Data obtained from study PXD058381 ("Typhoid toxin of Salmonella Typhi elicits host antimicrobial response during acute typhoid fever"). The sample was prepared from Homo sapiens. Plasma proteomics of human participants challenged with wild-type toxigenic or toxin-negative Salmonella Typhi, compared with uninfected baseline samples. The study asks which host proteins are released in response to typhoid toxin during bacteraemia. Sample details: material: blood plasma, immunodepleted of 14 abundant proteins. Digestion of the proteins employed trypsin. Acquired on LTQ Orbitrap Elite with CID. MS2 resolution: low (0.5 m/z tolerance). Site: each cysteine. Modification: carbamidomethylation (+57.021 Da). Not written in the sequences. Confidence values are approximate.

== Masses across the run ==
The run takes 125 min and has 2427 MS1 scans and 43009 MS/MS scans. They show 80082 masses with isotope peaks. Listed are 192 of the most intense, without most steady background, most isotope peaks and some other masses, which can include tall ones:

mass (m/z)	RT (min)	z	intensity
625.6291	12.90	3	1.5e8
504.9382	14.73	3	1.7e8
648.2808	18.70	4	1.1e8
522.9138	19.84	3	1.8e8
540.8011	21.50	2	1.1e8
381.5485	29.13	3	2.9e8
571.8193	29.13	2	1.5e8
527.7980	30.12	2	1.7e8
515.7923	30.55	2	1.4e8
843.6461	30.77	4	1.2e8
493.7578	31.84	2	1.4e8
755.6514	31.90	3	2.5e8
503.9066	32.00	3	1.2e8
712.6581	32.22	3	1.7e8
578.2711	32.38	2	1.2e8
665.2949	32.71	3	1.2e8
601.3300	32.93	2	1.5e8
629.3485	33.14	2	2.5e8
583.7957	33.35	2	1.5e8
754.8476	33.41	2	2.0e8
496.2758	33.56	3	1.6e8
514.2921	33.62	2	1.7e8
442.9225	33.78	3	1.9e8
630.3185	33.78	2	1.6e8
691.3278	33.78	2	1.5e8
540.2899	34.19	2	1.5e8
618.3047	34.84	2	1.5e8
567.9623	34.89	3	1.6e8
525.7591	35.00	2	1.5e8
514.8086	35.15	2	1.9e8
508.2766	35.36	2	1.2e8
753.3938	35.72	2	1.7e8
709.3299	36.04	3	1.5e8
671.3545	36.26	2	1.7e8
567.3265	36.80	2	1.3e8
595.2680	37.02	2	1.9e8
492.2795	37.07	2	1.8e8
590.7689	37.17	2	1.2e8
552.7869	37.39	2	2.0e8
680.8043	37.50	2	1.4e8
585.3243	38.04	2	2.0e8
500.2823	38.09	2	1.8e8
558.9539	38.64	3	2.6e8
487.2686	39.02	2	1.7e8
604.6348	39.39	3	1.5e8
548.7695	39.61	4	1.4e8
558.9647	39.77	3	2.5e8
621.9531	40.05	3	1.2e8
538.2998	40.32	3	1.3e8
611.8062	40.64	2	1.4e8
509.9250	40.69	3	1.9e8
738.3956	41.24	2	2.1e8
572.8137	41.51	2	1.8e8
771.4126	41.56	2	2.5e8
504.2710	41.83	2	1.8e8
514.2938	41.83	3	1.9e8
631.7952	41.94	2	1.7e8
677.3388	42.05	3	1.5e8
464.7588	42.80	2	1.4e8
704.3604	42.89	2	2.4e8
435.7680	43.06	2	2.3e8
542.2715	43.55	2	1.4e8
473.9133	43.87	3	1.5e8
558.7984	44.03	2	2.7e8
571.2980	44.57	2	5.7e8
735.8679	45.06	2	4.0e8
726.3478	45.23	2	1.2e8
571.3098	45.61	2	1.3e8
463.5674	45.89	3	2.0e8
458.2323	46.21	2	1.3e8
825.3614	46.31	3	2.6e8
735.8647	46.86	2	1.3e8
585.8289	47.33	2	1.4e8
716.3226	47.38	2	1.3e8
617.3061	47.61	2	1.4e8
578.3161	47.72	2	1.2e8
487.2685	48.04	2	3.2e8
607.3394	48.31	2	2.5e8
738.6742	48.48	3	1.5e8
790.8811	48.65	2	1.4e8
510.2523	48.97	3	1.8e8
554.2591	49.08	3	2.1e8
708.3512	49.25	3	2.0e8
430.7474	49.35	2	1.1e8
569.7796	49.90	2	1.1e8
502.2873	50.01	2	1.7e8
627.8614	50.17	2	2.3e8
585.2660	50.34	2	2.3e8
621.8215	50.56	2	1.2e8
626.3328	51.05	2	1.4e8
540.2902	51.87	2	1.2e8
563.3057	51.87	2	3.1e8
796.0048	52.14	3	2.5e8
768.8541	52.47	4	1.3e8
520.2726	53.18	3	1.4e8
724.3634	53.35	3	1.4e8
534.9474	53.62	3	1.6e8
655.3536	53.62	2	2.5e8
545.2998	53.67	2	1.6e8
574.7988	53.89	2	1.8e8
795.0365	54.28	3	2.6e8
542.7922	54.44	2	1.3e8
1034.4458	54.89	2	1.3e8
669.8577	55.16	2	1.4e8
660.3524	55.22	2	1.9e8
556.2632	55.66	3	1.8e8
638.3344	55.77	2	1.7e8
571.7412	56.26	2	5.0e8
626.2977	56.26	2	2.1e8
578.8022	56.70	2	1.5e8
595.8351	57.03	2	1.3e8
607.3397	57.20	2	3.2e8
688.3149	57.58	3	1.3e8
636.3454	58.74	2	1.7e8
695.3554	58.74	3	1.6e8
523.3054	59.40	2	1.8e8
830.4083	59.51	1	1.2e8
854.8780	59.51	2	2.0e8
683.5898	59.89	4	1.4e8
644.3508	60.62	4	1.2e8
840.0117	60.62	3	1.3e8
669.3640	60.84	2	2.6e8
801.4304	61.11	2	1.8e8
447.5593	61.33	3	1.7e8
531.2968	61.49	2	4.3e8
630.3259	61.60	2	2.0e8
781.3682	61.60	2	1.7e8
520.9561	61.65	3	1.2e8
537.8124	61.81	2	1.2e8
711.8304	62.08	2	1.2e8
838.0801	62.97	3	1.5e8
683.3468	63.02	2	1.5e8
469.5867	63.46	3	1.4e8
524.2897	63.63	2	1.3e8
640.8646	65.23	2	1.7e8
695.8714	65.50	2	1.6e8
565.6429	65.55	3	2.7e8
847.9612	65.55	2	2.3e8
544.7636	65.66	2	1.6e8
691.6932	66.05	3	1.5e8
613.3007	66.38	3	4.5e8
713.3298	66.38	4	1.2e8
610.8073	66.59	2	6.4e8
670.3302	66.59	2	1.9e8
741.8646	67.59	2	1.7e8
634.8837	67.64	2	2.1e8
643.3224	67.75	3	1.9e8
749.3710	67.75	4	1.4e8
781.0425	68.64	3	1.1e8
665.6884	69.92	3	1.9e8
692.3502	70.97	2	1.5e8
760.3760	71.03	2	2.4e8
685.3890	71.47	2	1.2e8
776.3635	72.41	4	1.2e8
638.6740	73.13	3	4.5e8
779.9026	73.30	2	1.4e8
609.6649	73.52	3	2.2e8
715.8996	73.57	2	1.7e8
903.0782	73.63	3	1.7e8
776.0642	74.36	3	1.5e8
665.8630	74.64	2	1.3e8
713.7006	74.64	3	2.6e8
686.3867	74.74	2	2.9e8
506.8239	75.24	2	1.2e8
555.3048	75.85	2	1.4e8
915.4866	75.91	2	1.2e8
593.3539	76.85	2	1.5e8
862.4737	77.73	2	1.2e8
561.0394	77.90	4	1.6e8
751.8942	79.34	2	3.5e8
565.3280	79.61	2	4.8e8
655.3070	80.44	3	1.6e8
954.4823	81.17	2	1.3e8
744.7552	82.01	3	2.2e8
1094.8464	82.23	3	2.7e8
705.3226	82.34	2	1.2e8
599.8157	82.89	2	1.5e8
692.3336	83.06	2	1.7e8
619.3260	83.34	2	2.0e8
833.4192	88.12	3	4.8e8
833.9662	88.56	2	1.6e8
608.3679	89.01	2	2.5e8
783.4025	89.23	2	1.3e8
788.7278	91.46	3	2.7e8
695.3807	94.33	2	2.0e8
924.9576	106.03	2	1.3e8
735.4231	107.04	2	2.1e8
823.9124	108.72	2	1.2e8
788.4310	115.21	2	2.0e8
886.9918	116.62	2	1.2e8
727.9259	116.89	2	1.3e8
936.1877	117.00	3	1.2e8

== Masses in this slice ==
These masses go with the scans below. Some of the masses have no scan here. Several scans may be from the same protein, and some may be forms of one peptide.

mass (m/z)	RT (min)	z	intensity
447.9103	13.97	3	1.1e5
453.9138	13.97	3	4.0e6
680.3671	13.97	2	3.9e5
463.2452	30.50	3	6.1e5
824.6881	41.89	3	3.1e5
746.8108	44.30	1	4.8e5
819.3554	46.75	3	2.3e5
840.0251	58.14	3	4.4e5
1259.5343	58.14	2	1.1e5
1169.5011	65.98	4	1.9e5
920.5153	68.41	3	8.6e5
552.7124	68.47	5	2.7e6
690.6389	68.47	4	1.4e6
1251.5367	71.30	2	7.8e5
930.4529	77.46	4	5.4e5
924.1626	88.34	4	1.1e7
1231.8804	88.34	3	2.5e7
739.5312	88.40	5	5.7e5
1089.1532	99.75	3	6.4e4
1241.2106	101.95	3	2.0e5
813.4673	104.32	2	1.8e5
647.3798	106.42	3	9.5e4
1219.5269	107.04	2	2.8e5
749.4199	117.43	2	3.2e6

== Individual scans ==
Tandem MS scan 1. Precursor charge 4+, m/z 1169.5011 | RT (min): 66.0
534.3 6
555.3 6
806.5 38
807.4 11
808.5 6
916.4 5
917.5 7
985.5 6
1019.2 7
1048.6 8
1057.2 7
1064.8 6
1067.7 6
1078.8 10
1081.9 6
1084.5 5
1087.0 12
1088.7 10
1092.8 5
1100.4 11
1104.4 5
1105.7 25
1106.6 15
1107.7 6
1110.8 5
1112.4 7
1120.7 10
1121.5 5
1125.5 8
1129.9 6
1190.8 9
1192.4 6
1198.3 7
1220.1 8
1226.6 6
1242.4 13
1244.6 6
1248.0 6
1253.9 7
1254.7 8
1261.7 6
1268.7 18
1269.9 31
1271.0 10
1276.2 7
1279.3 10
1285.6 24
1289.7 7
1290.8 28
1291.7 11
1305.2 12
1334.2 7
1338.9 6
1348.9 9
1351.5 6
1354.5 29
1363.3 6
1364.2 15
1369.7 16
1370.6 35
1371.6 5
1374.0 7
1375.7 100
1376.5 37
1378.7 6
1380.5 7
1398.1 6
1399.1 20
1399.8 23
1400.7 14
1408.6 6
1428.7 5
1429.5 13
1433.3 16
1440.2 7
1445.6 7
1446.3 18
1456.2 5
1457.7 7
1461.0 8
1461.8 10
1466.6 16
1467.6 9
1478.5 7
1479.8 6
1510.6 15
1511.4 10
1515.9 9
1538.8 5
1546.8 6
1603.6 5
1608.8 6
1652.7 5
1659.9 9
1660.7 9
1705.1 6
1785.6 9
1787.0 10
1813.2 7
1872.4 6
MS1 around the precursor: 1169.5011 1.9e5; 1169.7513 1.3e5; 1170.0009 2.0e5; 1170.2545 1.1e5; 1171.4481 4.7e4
Assigned peaks: {"806.5": "y7", "1048.6": "y9", "1105.7": "y10", "1268.7": "y11", "1399.8": "y12", "1546.8": "y13", "1375.7": "y35(3+)", "1399.1": "y36(3+)", "1466.6": "y38(3+)", "1370.6": "b23(2+)", "1479.8": "b25(2+)", "1290.8": "b33(3+)", "1510.6": "b39(3+)", "917.5": "y8-NH3", "534.3": "b5-H2O", "1461.8": "b13-NH3", "1785.6": "y30(2+) or b30(2+)", "807.4": "y7+i", "1400.7": "y12+i"}
Ranking:
- MFTTAPDQVDKEDEDFQESNKM[Oxidation]HSMNGFMYGNQPGLTMCK (0.70)
- MFTTAPDQVDKEDEDFQESNKMHSM[Oxidation]NGFMYGNQPGLTMCK (0.20)
Protein: Ceruloplasmin (CP, P00450)

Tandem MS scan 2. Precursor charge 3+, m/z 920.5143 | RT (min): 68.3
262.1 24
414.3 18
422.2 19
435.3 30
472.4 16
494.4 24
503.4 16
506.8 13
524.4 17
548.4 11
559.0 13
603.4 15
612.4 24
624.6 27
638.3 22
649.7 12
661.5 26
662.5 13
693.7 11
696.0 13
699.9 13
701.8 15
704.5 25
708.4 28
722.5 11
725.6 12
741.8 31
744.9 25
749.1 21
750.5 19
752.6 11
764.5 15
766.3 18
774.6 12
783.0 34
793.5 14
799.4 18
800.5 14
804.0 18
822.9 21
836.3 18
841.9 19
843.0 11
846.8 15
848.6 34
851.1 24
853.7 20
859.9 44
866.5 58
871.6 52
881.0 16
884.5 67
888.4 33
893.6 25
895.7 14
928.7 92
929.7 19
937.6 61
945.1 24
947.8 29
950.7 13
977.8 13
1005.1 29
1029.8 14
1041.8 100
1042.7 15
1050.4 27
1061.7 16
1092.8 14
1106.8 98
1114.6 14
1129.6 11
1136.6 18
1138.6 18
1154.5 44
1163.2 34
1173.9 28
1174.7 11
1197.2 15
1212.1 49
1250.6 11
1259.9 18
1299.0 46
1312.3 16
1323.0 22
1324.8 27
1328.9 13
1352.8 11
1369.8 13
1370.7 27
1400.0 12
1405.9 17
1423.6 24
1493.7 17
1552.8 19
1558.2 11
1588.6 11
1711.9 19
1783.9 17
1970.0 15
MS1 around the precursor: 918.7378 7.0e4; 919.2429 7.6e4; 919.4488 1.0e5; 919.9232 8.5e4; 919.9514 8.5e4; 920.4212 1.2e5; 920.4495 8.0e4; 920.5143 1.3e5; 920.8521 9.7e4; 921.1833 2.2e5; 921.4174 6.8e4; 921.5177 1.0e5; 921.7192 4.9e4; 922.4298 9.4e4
Assigned peaks: {"435.3": "y3", "548.4": "y4", "661.5": "y5", "774.6": "y6", "871.6": "y7", "928.7": "y8", "1041.8": "y9", "1299.0": "y12", "1369.8": "y13", "741.8": "y14(2+)", "947.8": "y18(2+)", "1005.1": "y19(2+)", "1061.7": "y20(2+)", "708.4": "y20(3+)", "1173.9": "y22(2+)", "783.0": "y22(3+)", "414.3": "b3", "638.3": "b5", "866.5": "b7", "937.6": "b8", "696.0": "b12(2+)", "859.9": "b16(2+)", "945.1": "b18(2+)", "1050.4": "b20(2+)", "1106.8": "b21(2+)", "1163.2": "b22(2+)", "853.7": "y7-H2O", "722.5": "b13-H2O(2+)", "851.1": "b16-H2O(2+)", "1154.5": "b22-H2O(2+)", "662.5": "y5+i", "929.7": "y8+i", "1042.7": "y9+i"}
Ranking:
- IYHSHIDAPKDIASGLIGPLIICKK (0.99)
Protein: Ceruloplasmin (CP, P00450)

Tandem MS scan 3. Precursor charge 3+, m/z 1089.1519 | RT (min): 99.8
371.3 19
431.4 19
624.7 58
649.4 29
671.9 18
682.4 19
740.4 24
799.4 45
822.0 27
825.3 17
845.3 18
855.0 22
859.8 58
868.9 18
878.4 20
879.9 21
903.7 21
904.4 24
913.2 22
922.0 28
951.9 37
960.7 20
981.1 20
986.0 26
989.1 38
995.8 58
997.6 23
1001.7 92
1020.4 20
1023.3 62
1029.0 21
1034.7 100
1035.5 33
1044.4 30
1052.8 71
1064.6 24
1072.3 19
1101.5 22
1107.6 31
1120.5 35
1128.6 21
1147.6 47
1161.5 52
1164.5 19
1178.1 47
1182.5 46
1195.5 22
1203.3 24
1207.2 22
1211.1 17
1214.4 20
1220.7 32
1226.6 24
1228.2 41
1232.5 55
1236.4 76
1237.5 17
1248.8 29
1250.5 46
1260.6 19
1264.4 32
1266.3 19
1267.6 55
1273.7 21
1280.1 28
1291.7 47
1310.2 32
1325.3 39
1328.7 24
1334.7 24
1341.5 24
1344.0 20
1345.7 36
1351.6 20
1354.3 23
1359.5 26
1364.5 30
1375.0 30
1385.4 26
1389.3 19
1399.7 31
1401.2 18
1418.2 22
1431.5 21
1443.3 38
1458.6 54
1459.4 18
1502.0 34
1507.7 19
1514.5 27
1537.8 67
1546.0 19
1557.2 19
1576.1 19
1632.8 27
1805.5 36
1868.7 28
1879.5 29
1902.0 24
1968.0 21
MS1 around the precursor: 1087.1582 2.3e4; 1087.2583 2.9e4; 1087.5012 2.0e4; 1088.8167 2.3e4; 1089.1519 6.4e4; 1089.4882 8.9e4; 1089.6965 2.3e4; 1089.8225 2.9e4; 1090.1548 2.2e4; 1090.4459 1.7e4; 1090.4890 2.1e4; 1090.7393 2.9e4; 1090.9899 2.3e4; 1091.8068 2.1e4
Assigned peaks: {"649.4": "y5", "878.4": "y8", "1064.6": "y10", "1161.5": "y11", "1248.8": "y12", "868.9": "y16(2+)", "904.4": "y17(2+)", "1164.5": "y21(2+)", "1502.0": "y27(2+)", "1232.5": "b10", "1345.7": "b11", "1458.6": "b12", "1052.8": "b18(2+)", "1546.0": "b28(2+)", "1359.5": "y13-H2O", "1101.5": "b9 or b19(2+)"}
Ranking:
- VYPGEQYTYMLLATEEQ[Deamidated]SPGEGDGNCVTR (0.60)
- VYPGEQYTYMLLATEEQSPGEGDGNCVTR selected as M+1 (0.25)
- none of these (0.15)
Protein: Ceruloplasmin (CP, P00450)

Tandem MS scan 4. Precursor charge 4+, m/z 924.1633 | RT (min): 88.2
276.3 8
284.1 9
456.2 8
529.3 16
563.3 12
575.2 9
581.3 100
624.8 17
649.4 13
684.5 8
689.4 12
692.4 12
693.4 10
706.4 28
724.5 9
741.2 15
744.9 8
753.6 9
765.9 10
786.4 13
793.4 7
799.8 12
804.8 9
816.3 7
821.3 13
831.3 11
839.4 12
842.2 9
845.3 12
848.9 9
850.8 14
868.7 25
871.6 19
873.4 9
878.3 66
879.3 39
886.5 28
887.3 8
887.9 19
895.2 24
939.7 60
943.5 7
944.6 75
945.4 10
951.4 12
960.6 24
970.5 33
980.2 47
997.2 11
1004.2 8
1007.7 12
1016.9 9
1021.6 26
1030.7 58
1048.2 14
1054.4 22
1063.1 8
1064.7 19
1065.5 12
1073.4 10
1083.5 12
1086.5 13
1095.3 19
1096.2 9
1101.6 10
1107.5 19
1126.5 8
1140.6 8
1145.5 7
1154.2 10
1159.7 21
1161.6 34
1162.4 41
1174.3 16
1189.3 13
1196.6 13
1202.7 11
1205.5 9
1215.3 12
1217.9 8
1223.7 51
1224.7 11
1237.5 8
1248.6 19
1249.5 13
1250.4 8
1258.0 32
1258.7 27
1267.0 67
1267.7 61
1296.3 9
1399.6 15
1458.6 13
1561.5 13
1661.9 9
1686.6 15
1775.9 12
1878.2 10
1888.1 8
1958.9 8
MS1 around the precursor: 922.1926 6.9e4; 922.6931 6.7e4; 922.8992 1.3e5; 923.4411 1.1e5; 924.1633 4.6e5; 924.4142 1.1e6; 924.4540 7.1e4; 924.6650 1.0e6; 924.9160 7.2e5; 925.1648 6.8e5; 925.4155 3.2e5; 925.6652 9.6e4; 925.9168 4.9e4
Assigned peaks: {"276.3": "y2", "649.4": "y5", "706.4": "y6", "821.3": "y7", "878.3": "y8", "1007.7": "y9", "1064.7": "y10", "1161.6": "y11", "581.3": "y11(2+)", "1248.6": "y12", "753.6": "y14(2+)", "868.7": "y16(2+)", "960.6": "y18(2+)", "1016.9": "y19(2+)", "1296.3": "y23(2+)", "529.3": "b5", "692.4": "b6", "684.5": "b12(2+)", "765.9": "b13(2+)", "1661.9": "b14", "887.9": "b15(2+)", "1888.1": "b16", "944.6": "b16(2+)", "1958.9": "b17", "980.2": "b17(2+)", "1030.7": "b18(2+)", "1095.3": "b19(2+)", "1159.7": "b20(2+)", "1223.7": "b21(2+)", "1267.0": "b22(2+)", "895.2": "y17-H2O(2+)", "1021.6": "b18-H2O(2+)", "1258.0": "b22-H2O(2+)", "624.8": "y12(2+) or b11-H2O(2+)", "879.3": "y8+i", "1249.5": "y12+i"}
Ranking:
- ADDKVYPGEQYTYMLLATEEQSPGEGDGNCVTR (0.99)
Protein: Ceruloplasmin (CP, P00450)

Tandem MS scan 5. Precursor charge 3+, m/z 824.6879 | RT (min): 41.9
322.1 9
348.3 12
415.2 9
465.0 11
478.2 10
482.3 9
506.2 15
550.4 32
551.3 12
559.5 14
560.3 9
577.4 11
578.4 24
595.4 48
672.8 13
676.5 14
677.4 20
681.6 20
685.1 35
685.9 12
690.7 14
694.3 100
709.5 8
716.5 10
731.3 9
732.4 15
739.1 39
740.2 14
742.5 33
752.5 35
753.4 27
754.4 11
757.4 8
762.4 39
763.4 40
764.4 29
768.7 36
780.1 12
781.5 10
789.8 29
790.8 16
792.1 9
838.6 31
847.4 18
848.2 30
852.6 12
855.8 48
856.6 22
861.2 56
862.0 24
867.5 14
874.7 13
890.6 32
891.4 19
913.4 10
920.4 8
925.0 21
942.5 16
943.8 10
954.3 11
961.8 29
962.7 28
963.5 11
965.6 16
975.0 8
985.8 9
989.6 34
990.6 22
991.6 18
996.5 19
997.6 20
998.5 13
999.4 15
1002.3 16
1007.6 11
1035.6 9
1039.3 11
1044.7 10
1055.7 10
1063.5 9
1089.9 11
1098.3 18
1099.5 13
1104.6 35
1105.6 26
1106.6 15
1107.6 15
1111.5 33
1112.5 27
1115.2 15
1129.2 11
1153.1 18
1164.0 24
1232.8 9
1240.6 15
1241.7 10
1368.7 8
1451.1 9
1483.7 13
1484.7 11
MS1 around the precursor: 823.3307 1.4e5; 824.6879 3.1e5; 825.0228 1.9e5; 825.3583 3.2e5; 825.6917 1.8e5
Assigned peaks: {"348.3": "y3", "752.5": "y6", "867.5": "y7", "996.5": "y8", "1111.5": "y9", "1240.6": "y10", "1368.7": "y11", "685.1": "y11(2+)", "1483.7": "y12", "742.5": "y12(2+)", "792.1": "y13(2+)", "855.8": "y14(2+)", "997.6": "y17(2+)", "1039.3": "y18(2+)", "550.4": "b5", "762.4": "b7", "890.6": "b8", "989.6": "b9", "1104.6": "b10", "1232.8": "b11", "681.6": "b12(2+)", "739.1": "b13(2+)", "861.2": "b15(2+)", "551.3": "b5+i", "891.4": "b8+i", "990.6": "b9+i", "1105.6": "b10+i", "1112.5": "y9+i", "1241.7": "y10+i", "1484.7": "y12+i"}
Ranking:
- M[Oxidation]FTT[Dehydrated]APDQVDKEDEDFQESNK (0.60)
- M[Oxidation]FT[Dehydrated]TAPDQVDKEDEDFQESNK (0.30)
- none of these (0.10)
Protein: Ceruloplasmin (CP, P00450)

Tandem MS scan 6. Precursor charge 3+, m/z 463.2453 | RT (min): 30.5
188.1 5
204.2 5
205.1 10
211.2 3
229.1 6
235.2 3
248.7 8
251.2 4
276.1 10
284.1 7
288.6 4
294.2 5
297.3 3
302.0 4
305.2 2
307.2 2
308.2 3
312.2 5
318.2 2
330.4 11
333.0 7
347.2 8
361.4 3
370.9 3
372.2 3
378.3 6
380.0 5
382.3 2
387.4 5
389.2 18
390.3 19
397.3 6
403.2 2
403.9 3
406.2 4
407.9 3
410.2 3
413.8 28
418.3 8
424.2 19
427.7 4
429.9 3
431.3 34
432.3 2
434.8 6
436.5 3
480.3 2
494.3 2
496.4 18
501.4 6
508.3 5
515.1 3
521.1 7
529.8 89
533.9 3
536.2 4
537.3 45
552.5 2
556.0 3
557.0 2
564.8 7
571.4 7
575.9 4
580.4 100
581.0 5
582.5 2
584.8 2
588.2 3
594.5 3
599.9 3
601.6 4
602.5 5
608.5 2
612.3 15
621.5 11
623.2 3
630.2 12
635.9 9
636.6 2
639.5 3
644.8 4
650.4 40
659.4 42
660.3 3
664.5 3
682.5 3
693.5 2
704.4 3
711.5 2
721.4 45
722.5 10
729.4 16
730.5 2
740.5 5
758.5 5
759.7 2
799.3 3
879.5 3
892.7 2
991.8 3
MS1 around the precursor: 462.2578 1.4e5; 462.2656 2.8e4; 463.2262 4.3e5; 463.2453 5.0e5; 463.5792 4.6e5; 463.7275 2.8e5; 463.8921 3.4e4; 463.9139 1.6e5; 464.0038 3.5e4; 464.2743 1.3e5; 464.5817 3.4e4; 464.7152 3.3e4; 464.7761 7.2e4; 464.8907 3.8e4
Assigned peaks: {"397.3": "y3", "496.4": "y4", "659.4": "y5", "330.4": "y5(2+)", "758.5": "y6", "529.8": "y9(2+)", "580.4": "y10(2+)", "229.1": "b2", "630.2": "b6", "729.4": "b7", "621.5": "b11(2+)", "635.9": "y11-H2O(2+)", "612.3": "b6-H2O or b11-H2O(2+)", "660.3": "y5+i", "730.5": "b7+i", "759.7": "y6+i"}
Ranking:
- [Formyl]-AETGDKVYVHLK (0.85)
- none of these (0.15)
Protein: Ceruloplasmin (CP, P00450)

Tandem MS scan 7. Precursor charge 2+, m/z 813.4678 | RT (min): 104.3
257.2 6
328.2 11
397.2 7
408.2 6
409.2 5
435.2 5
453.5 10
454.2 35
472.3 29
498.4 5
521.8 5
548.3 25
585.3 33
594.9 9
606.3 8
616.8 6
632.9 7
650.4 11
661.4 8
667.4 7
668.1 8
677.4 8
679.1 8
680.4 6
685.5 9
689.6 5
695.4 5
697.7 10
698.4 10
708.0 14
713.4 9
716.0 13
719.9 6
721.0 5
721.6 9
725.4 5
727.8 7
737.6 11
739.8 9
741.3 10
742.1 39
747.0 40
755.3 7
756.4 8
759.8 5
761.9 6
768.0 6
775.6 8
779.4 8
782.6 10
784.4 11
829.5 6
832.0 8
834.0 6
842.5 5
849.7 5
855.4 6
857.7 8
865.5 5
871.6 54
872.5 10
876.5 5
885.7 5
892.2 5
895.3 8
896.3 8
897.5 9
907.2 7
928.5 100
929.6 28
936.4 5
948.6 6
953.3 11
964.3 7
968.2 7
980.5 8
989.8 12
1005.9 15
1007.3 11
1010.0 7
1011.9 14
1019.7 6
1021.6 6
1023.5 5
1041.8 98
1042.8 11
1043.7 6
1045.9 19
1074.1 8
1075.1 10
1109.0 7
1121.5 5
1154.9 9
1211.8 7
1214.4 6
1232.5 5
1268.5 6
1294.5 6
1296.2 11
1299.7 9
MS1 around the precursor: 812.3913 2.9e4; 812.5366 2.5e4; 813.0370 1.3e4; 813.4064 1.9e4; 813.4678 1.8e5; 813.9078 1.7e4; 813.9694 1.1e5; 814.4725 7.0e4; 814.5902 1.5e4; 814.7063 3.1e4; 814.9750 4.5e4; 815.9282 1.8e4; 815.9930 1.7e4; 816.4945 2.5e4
Against scan 2, this peptide measures about 1133.60 Da lighter. Shared peaks include that scan's y3, y4, y5, y7, y8, y9 and y14(2+).
Assigned peaks: {"435.2": "y3", "548.3": "y4", "661.4": "y5", "871.6": "y7", "928.5": "y8", "1041.8": "y9", "1154.9": "y10", "1211.8": "y11", "685.5": "y13(2+)", "742.1": "y14(2+)", "257.2": "b2", "328.2": "b3", "472.3": "b5", "585.3": "b6", "698.4": "b7", "755.3": "b8", "397.2": "b4-H2O", "454.2": "b5-H2O", "680.4": "b7-H2O", "872.5": "y7+i", "929.6": "y8+i", "1042.8": "y9+i"}
Ranking:
- [Formyl]-DIASGLIGPLIICKK (0.85)
- none of these (0.15)
Protein: Ceruloplasmin (CP, P00450)

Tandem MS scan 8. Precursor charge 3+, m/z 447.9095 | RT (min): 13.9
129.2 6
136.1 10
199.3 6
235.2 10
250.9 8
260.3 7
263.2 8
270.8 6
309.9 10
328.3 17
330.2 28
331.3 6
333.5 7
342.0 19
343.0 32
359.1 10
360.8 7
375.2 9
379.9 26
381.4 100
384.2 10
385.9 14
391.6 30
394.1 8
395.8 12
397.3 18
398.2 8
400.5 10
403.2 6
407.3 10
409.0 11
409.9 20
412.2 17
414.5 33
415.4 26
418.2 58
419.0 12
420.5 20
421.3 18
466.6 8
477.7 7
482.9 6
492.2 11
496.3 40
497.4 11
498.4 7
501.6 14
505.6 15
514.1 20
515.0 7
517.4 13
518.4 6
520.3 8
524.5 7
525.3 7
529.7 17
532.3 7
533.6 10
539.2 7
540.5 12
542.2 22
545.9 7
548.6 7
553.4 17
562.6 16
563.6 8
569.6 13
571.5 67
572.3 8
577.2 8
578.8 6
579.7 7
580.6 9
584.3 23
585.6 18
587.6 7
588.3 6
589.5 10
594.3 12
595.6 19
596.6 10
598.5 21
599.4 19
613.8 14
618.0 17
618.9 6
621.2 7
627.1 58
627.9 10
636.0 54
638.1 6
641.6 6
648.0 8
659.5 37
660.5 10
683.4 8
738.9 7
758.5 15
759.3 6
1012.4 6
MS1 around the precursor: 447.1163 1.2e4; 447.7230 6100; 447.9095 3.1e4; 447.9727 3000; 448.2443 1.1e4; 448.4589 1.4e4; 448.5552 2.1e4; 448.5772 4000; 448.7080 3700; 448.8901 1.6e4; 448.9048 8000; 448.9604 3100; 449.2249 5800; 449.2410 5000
Assigned peaks: none
Ranking: unassigned

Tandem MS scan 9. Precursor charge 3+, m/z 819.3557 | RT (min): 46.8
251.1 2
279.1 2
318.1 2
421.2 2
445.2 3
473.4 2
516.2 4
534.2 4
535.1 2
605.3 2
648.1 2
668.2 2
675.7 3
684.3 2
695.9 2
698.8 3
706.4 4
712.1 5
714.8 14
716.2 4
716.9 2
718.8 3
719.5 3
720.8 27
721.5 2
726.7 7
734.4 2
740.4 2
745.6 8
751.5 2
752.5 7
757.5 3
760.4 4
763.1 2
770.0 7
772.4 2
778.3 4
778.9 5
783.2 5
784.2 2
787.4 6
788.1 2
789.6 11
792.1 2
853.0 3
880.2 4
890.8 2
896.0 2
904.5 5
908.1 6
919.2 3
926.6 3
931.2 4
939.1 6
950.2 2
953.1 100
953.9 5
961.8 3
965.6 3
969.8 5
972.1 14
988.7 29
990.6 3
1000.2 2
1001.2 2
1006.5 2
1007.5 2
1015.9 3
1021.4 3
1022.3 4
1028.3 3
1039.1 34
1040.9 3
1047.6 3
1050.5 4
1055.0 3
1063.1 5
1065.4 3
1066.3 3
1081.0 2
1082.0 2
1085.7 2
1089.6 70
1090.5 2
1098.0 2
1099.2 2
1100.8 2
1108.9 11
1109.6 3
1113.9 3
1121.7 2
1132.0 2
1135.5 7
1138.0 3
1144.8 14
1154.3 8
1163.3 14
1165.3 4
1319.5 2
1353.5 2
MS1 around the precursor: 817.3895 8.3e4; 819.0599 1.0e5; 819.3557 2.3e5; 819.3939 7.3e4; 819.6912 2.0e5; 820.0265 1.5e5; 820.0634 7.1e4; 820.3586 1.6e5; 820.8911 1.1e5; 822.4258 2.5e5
Assigned peaks: none
Ranking: not identified

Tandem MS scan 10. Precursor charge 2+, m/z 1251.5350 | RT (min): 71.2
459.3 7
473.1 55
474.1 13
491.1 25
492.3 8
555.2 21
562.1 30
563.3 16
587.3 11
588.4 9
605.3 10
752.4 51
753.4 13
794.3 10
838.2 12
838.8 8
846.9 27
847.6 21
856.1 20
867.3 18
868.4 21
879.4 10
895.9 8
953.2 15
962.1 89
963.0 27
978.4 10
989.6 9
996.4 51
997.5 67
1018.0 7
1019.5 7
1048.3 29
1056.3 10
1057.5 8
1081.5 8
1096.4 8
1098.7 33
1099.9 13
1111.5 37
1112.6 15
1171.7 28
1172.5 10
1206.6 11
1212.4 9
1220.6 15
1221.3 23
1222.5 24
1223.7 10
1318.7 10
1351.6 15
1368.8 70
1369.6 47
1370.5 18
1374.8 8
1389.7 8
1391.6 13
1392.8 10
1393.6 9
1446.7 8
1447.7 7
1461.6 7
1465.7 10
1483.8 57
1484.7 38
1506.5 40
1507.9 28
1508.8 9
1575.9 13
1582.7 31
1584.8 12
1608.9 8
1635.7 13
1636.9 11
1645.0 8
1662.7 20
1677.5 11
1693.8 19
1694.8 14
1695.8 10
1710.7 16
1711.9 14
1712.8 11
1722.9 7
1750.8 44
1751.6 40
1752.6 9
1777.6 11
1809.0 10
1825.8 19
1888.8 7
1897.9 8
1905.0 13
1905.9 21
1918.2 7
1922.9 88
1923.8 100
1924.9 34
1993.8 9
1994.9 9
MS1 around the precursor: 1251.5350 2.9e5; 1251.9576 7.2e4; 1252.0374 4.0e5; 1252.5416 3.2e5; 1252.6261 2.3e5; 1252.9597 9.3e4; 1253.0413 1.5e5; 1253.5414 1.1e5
Assigned peaks: {"605.3": "y5", "752.4": "y6", "867.3": "y7", "996.4": "y8", "1111.5": "y9", "1368.8": "y11", "1483.8": "y12", "1582.7": "y13", "1710.7": "y14", "856.1": "y14(2+)", "1825.8": "y15", "1922.9": "y16", "962.1": "y16(2+)", "1993.8": "y17", "997.5": "y17(2+)", "1098.7": "y19(2+)", "1019.5": "b9", "1391.6": "b12", "1635.7": "b14", "1750.8": "b15", "1897.9": "b16", "459.3": "y4-H2O", "978.4": "y8-H2O", "1351.6": "y11-NH3", "1465.7": "y12-H2O", "1693.8": "y14-NH3", "1905.9": "y16-NH3", "1374.8": "b12-NH3", "753.4": "y6+i", "1112.6": "y9+i", "1369.6": "y11+i", "1392.8": "b12+i", "1484.7": "y12+i", "1636.9": "b14+i", "1694.8": "y14-NH3+i", "1711.9": "y14+i", "1751.6": "b15+i", "1923.8": "y16+i", "1994.9": "y17+i"}
Ranking:
- [Formyl]-MFTTAPDQVDKEDEDFQESNK (0.70)
- MFT[Formyl]TAPDQVDKEDEDFQESNK (0.10)
- none of these (0.20)
Protein: Ceruloplasmin (CP, P00450), if the peptide is right

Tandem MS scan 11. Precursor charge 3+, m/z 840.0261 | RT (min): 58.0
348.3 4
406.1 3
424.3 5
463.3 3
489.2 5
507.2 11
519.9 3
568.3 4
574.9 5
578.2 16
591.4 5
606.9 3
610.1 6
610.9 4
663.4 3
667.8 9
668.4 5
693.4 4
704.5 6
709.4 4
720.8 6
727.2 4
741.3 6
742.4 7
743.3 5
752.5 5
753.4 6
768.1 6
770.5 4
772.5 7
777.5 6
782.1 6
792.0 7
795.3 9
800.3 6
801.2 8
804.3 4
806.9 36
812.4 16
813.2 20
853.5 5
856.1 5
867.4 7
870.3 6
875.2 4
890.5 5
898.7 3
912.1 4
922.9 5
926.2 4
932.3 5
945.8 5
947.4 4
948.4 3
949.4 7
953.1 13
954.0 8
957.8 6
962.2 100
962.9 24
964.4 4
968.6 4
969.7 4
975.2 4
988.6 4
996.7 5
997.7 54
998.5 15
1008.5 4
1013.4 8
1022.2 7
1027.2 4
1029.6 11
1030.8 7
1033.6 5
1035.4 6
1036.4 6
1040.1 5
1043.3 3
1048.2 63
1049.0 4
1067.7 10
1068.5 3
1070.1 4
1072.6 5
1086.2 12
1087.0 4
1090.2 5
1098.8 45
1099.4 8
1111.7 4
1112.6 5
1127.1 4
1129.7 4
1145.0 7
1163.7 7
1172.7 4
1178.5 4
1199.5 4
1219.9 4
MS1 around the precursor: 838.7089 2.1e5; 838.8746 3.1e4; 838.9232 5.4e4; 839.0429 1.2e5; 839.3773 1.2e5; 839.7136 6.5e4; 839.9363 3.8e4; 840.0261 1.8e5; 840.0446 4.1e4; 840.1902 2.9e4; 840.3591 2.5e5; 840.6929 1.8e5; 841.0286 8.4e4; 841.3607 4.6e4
Assigned peaks: {"752.5": "y6", "867.4": "y7", "962.2": "y16(2+)", "997.7": "y17(2+)", "1048.2": "y18(2+)", "1098.8": "y19(2+)", "424.3": "b3", "1035.4": "b9", "1086.2": "b18(2+)", "953.1": "y16-H2O(2+)", "507.2": "b4-H2O", "578.2": "b5-H2O"}
Ranking:
- [Formyl]-M[Oxidation]FTTAPDQVDKEDEDFQESNK (0.85)
- none of these (0.15)
Protein: Ceruloplasmin (CP, P00450)

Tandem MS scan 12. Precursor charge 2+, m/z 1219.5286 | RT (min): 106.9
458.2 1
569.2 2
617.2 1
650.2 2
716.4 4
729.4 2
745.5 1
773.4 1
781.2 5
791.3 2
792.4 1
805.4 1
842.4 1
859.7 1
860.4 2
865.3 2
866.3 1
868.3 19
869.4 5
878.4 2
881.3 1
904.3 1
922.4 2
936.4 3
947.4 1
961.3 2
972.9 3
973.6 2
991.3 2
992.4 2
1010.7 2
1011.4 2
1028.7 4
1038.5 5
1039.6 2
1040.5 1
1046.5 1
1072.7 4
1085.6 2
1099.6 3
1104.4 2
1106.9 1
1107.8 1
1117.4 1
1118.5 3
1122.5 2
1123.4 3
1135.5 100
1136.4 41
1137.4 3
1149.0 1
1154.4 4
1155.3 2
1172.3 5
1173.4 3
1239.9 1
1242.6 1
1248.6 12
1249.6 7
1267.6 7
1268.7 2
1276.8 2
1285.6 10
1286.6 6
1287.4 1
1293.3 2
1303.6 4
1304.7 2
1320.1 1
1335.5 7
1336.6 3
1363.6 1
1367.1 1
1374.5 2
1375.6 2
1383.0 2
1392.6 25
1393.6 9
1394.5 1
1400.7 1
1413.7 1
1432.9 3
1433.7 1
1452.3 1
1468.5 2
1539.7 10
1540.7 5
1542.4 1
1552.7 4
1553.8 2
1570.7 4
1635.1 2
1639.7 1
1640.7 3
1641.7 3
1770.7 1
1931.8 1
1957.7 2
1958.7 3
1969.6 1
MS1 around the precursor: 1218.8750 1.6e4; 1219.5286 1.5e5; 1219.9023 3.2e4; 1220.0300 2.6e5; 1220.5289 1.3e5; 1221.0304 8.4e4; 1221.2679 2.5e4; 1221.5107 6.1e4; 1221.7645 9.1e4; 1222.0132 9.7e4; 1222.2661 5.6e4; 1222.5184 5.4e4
Assigned peaks: {"650.2": "y5", "868.3": "y7", "1038.5": "y9", "1135.5": "y10", "1248.6": "y11", "1335.5": "y12", "1392.6": "y13", "1539.7": "y14", "1957.7": "y18", "1072.7": "y20(2+)", "1303.6": "b12", "1570.7": "b15", "1118.5": "y10-NH3", "1375.6": "y13-NH3", "1172.3": "b11-H2O", "1285.6": "b12-H2O", "1552.7": "b15-H2O", "869.4": "y7+i", "1039.6": "y9+i", "1136.4": "y10+i", "1249.6": "y11+i", "1304.7": "b12+i", "1336.6": "y12+i", "1393.6": "y13+i", "1540.7": "y14+i", "1958.7": "y18+i"}
Ranking:
- MYSVN[Ammonia-loss]GYTFGSLPGLSMCAEDR (0.65)
- none of these (0.35)
Protein: Ceruloplasmin (CP, P00450), if the peptide is right

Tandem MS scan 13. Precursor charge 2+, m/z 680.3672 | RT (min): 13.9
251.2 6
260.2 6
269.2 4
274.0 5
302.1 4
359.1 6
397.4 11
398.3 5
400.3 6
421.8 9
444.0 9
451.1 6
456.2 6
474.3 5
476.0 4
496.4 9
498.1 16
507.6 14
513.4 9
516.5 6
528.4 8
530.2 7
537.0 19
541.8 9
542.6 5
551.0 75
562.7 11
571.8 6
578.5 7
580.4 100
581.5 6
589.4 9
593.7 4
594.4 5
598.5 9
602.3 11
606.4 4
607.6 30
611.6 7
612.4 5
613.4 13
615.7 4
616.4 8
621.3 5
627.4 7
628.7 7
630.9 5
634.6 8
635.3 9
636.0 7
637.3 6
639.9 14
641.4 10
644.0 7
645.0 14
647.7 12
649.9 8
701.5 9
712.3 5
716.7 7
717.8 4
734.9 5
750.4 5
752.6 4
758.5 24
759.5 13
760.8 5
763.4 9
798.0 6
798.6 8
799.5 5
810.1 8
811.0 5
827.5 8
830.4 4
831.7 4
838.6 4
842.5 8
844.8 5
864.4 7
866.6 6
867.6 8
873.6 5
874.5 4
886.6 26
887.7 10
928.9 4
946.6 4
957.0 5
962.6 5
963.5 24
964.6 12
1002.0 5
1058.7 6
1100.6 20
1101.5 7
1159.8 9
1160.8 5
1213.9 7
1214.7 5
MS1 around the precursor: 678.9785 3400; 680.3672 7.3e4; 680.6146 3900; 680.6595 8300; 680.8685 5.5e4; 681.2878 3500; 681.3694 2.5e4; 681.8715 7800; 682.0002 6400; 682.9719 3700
Relative to scan 6, this peptide measures about 27.99 Da lighter. Shared peaks include scan 6's y3, y4, y6 and y10(2+). Moved by the same mass: that scan's b6 to 602.3, b7 to 701.5.
Assigned peaks: {"260.2": "y2", "397.4": "y3", "496.4": "y4", "758.5": "y6", "886.6": "y7", "444.0": "y7(2+)", "1058.7": "y9", "580.4": "y10(2+)", "645.0": "y11(2+)", "302.1": "b3", "359.1": "b4", "474.3": "b5", "602.3": "b6", "701.5": "b7", "864.4": "b8", "963.5": "b9", "1100.6": "b10", "551.0": "b10(2+)", "641.4": "y5-H2O", "456.2": "b5-H2O", "759.5": "y6+i", "887.7": "y7+i", "964.6": "b9+i", "1101.5": "b10+i"}
Ranking:
- AETGDKVYVHLK (0.99)
Protein: Ceruloplasmin (CP, P00450)

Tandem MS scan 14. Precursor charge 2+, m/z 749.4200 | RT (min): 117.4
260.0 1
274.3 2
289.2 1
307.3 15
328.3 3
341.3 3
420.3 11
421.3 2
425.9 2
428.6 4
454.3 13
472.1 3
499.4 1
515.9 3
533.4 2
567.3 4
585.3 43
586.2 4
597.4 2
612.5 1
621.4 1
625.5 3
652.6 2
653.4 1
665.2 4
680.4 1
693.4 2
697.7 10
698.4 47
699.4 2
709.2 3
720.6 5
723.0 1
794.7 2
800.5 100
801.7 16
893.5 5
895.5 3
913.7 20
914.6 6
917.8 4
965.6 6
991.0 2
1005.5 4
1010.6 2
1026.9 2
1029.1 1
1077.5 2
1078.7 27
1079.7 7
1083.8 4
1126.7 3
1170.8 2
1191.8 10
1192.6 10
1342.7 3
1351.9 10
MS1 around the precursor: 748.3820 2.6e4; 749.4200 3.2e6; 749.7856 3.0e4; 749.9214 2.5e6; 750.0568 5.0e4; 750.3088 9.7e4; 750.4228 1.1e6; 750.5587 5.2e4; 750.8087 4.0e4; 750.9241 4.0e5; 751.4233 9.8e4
Compared with scan 7, this peptide measures about 128.10 Da lighter. The peaks in common include scan 7's b3, b5, b6 and b7. Moved by the same mass: scan 7's y3 to 307.3 (y2 here), y4 to 420.3 (y3 here), y5 to 533.4 (y4 here), y8 to 800.5 (y7 here), y9 to 913.7 (y8 here).
Assigned peaks: {"307.3": "y2", "420.3": "y3", "533.4": "y4", "800.5": "y7", "913.7": "y8", "1083.8": "y10", "1170.8": "y11", "328.3": "b3", "472.1": "b5", "585.3": "b6", "698.4": "b7", "965.6": "b10", "1078.7": "b11", "1191.8": "b12", "1351.9": "b13", "289.2": "y2-H2O", "895.5": "y8-H2O", "454.3": "b5-H2O", "567.3": "b6-H2O", "680.4": "b7-H2O", "421.3": "y3+i", "699.4": "b7+i", "914.6": "y8+i", "1079.7": "b11+i"}
Ranking:
- [Formyl]-DIASGLIGPLIICK (0.90)
Protein: Ceruloplasmin (CP, P00450)

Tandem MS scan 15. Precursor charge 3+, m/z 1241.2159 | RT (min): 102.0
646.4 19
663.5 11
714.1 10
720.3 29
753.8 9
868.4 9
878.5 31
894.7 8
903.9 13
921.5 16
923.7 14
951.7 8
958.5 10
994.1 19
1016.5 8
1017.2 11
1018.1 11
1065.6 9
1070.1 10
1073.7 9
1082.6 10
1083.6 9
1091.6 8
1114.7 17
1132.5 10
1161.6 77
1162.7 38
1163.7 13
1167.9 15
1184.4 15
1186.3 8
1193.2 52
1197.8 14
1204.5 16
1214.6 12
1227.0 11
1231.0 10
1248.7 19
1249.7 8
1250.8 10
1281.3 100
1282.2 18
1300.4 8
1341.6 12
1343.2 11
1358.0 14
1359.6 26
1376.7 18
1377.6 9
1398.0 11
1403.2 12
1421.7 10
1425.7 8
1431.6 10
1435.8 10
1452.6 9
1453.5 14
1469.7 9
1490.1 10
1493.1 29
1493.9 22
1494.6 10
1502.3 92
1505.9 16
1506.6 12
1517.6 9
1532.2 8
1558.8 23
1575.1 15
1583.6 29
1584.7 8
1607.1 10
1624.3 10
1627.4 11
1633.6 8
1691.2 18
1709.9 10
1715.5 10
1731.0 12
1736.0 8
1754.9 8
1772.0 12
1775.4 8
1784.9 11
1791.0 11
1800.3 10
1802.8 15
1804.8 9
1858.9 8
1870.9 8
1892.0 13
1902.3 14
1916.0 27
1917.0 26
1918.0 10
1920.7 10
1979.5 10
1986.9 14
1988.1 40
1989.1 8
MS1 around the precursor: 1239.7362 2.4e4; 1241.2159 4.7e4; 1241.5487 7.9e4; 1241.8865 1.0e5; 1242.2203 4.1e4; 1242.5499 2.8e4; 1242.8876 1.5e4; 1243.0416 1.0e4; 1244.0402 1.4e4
Assigned peaks: {"878.5": "y8", "1161.6": "y11", "1248.7": "y12", "1376.7": "y13", "1505.9": "y14", "1736.0": "y16", "868.4": "y16(2+)", "1017.2": "y19(2+)", "1082.6": "y20(2+)", "1214.6": "y22(2+)", "1453.5": "y26(2+)", "1583.6": "y28(2+)", "1558.8": "b13", "1802.8": "b15", "1916.0": "b16", "958.5": "b16(2+)", "994.1": "b17(2+)", "1281.3": "b22(2+)", "951.7": "y18-H2O(2+)", "1784.9": "b15-H2O", "1162.7": "y11+i", "1249.7": "y12+i", "1377.6": "y13+i", "1917.0": "b16+i"}
Ranking:
- [Formyl]-ADDKVYPGEQYTYMLLATEEQSPGEGDGNCVTR (0.45)
- ADDK[Formyl]VYPGEQYTYMLLATEEQSPGEGDGNCVTR (0.15)
- none of these (0.40)
Protein: Ceruloplasmin (CP, P00450), if the peptide is right

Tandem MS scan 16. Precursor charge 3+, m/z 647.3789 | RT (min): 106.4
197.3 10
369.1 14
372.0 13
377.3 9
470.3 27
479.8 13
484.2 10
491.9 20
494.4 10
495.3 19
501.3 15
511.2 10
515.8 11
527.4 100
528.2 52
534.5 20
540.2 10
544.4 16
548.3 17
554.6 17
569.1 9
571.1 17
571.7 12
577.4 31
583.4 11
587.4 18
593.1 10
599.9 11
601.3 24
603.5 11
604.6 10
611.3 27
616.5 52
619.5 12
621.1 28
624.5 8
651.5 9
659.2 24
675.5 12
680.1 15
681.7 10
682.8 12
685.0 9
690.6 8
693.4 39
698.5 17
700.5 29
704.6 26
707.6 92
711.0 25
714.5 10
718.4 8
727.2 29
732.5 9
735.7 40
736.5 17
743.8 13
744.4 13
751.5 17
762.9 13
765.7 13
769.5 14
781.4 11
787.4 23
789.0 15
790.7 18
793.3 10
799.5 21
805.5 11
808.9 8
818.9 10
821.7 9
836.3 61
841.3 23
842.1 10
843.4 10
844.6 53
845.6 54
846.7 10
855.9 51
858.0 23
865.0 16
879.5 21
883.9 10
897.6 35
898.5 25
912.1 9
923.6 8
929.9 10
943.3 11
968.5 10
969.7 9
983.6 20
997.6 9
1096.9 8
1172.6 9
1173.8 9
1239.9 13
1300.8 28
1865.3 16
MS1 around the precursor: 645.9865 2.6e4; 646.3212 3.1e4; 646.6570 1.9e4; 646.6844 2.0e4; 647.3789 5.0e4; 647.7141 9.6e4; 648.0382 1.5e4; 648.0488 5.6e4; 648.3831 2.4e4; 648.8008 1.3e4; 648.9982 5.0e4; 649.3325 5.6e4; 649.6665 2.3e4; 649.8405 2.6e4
Assigned peaks: {"470.3": "y4", "527.4": "y5", "787.4": "y7", "844.6": "y8", "799.5": "y14(2+)", "855.9": "y15(2+)", "601.3": "b5", "983.6": "b8", "577.4": "b10(2+)", "1300.8": "b11", "707.6": "b12(2+)", "735.7": "b13(2+)", "841.3": "b15(2+)", "897.6": "b16(2+)", "769.5": "y7-H2O", "583.4": "b5-H2O", "698.5": "b12-H2O(2+) or b6"}
Ranking:
- [Formyl]-TTIEKPVWLGFLGPIIK (0.85)
- none of these (0.15)
Protein: Ceruloplasmin (CP, P00450)

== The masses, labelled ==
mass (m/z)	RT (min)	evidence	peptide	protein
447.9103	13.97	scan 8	no label	-
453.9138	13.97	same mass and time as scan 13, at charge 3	AETGDKVYVHLK	CP
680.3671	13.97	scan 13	AETGDKVYVHLK	CP
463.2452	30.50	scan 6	[Formyl]-AETGDKVYVHLK	CP
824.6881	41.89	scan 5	M[Oxidation]FTT[Dehydrated]APDQVDKEDEDFQESNK (site uncertain)	CP
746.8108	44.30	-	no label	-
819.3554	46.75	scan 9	no label	-
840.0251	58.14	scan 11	[Formyl]-M[Oxidation]FTTAPDQVDKEDEDFQESNK	CP
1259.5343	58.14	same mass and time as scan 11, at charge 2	[Formyl]-M[Oxidation]FTTAPDQVDKEDEDFQESNK	CP
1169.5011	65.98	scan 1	MFTTAPDQVDKEDEDFQESNKM[Oxidation]HSMNGFMYGNQPGLTMCK (site uncertain)	CP
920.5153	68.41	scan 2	IYHSHIDAPKDIASGLIGPLIICKK	CP
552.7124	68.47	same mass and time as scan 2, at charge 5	IYHSHIDAPKDIASGLIGPLIICKK	CP
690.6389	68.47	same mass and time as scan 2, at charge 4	IYHSHIDAPKDIASGLIGPLIICKK	CP
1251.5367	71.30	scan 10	[Formyl]-MFTTAPDQVDKEDEDFQESNK (uncertain)	CP, if the peptide is right
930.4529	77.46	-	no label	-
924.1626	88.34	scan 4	ADDKVYPGEQYTYMLLATEEQSPGEGDGNCVTR	CP
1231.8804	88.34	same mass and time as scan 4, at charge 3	ADDKVYPGEQYTYMLLATEEQSPGEGDGNCVTR	CP
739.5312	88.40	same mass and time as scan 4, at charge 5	ADDKVYPGEQYTYMLLATEEQSPGEGDGNCVTR	CP
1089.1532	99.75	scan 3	VYPGEQYTYMLLATEEQ[Deamidated]SPGEGDGNCVTR (uncertain)	CP
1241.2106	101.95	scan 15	[Formyl]-ADDKVYPGEQYTYMLLATEEQSPGEGDGNCVTR (only a guess)	CP, if the peptide is right
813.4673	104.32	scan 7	[Formyl]-DIASGLIGPLIICKK	CP
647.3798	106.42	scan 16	[Formyl]-TTIEKPVWLGFLGPIIK	CP
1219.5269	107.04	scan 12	MYSVN[Ammonia-loss]GYTFGSLPGLSMCAEDR (uncertain)	CP, if the peptide is right
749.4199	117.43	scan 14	[Formyl]-DIASGLIGPLIICK	CP

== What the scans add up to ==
- Scans 1, 2, 3, 4, 5, 6, 7, 11, 13, 14 and 16: 9 peptides of Ceruloplasmin (CP, P00450). These scans cover residues 82-110, 145-202 and 599-638 of its 1065 residues. Scans 10, 12 and 15 may belong here too.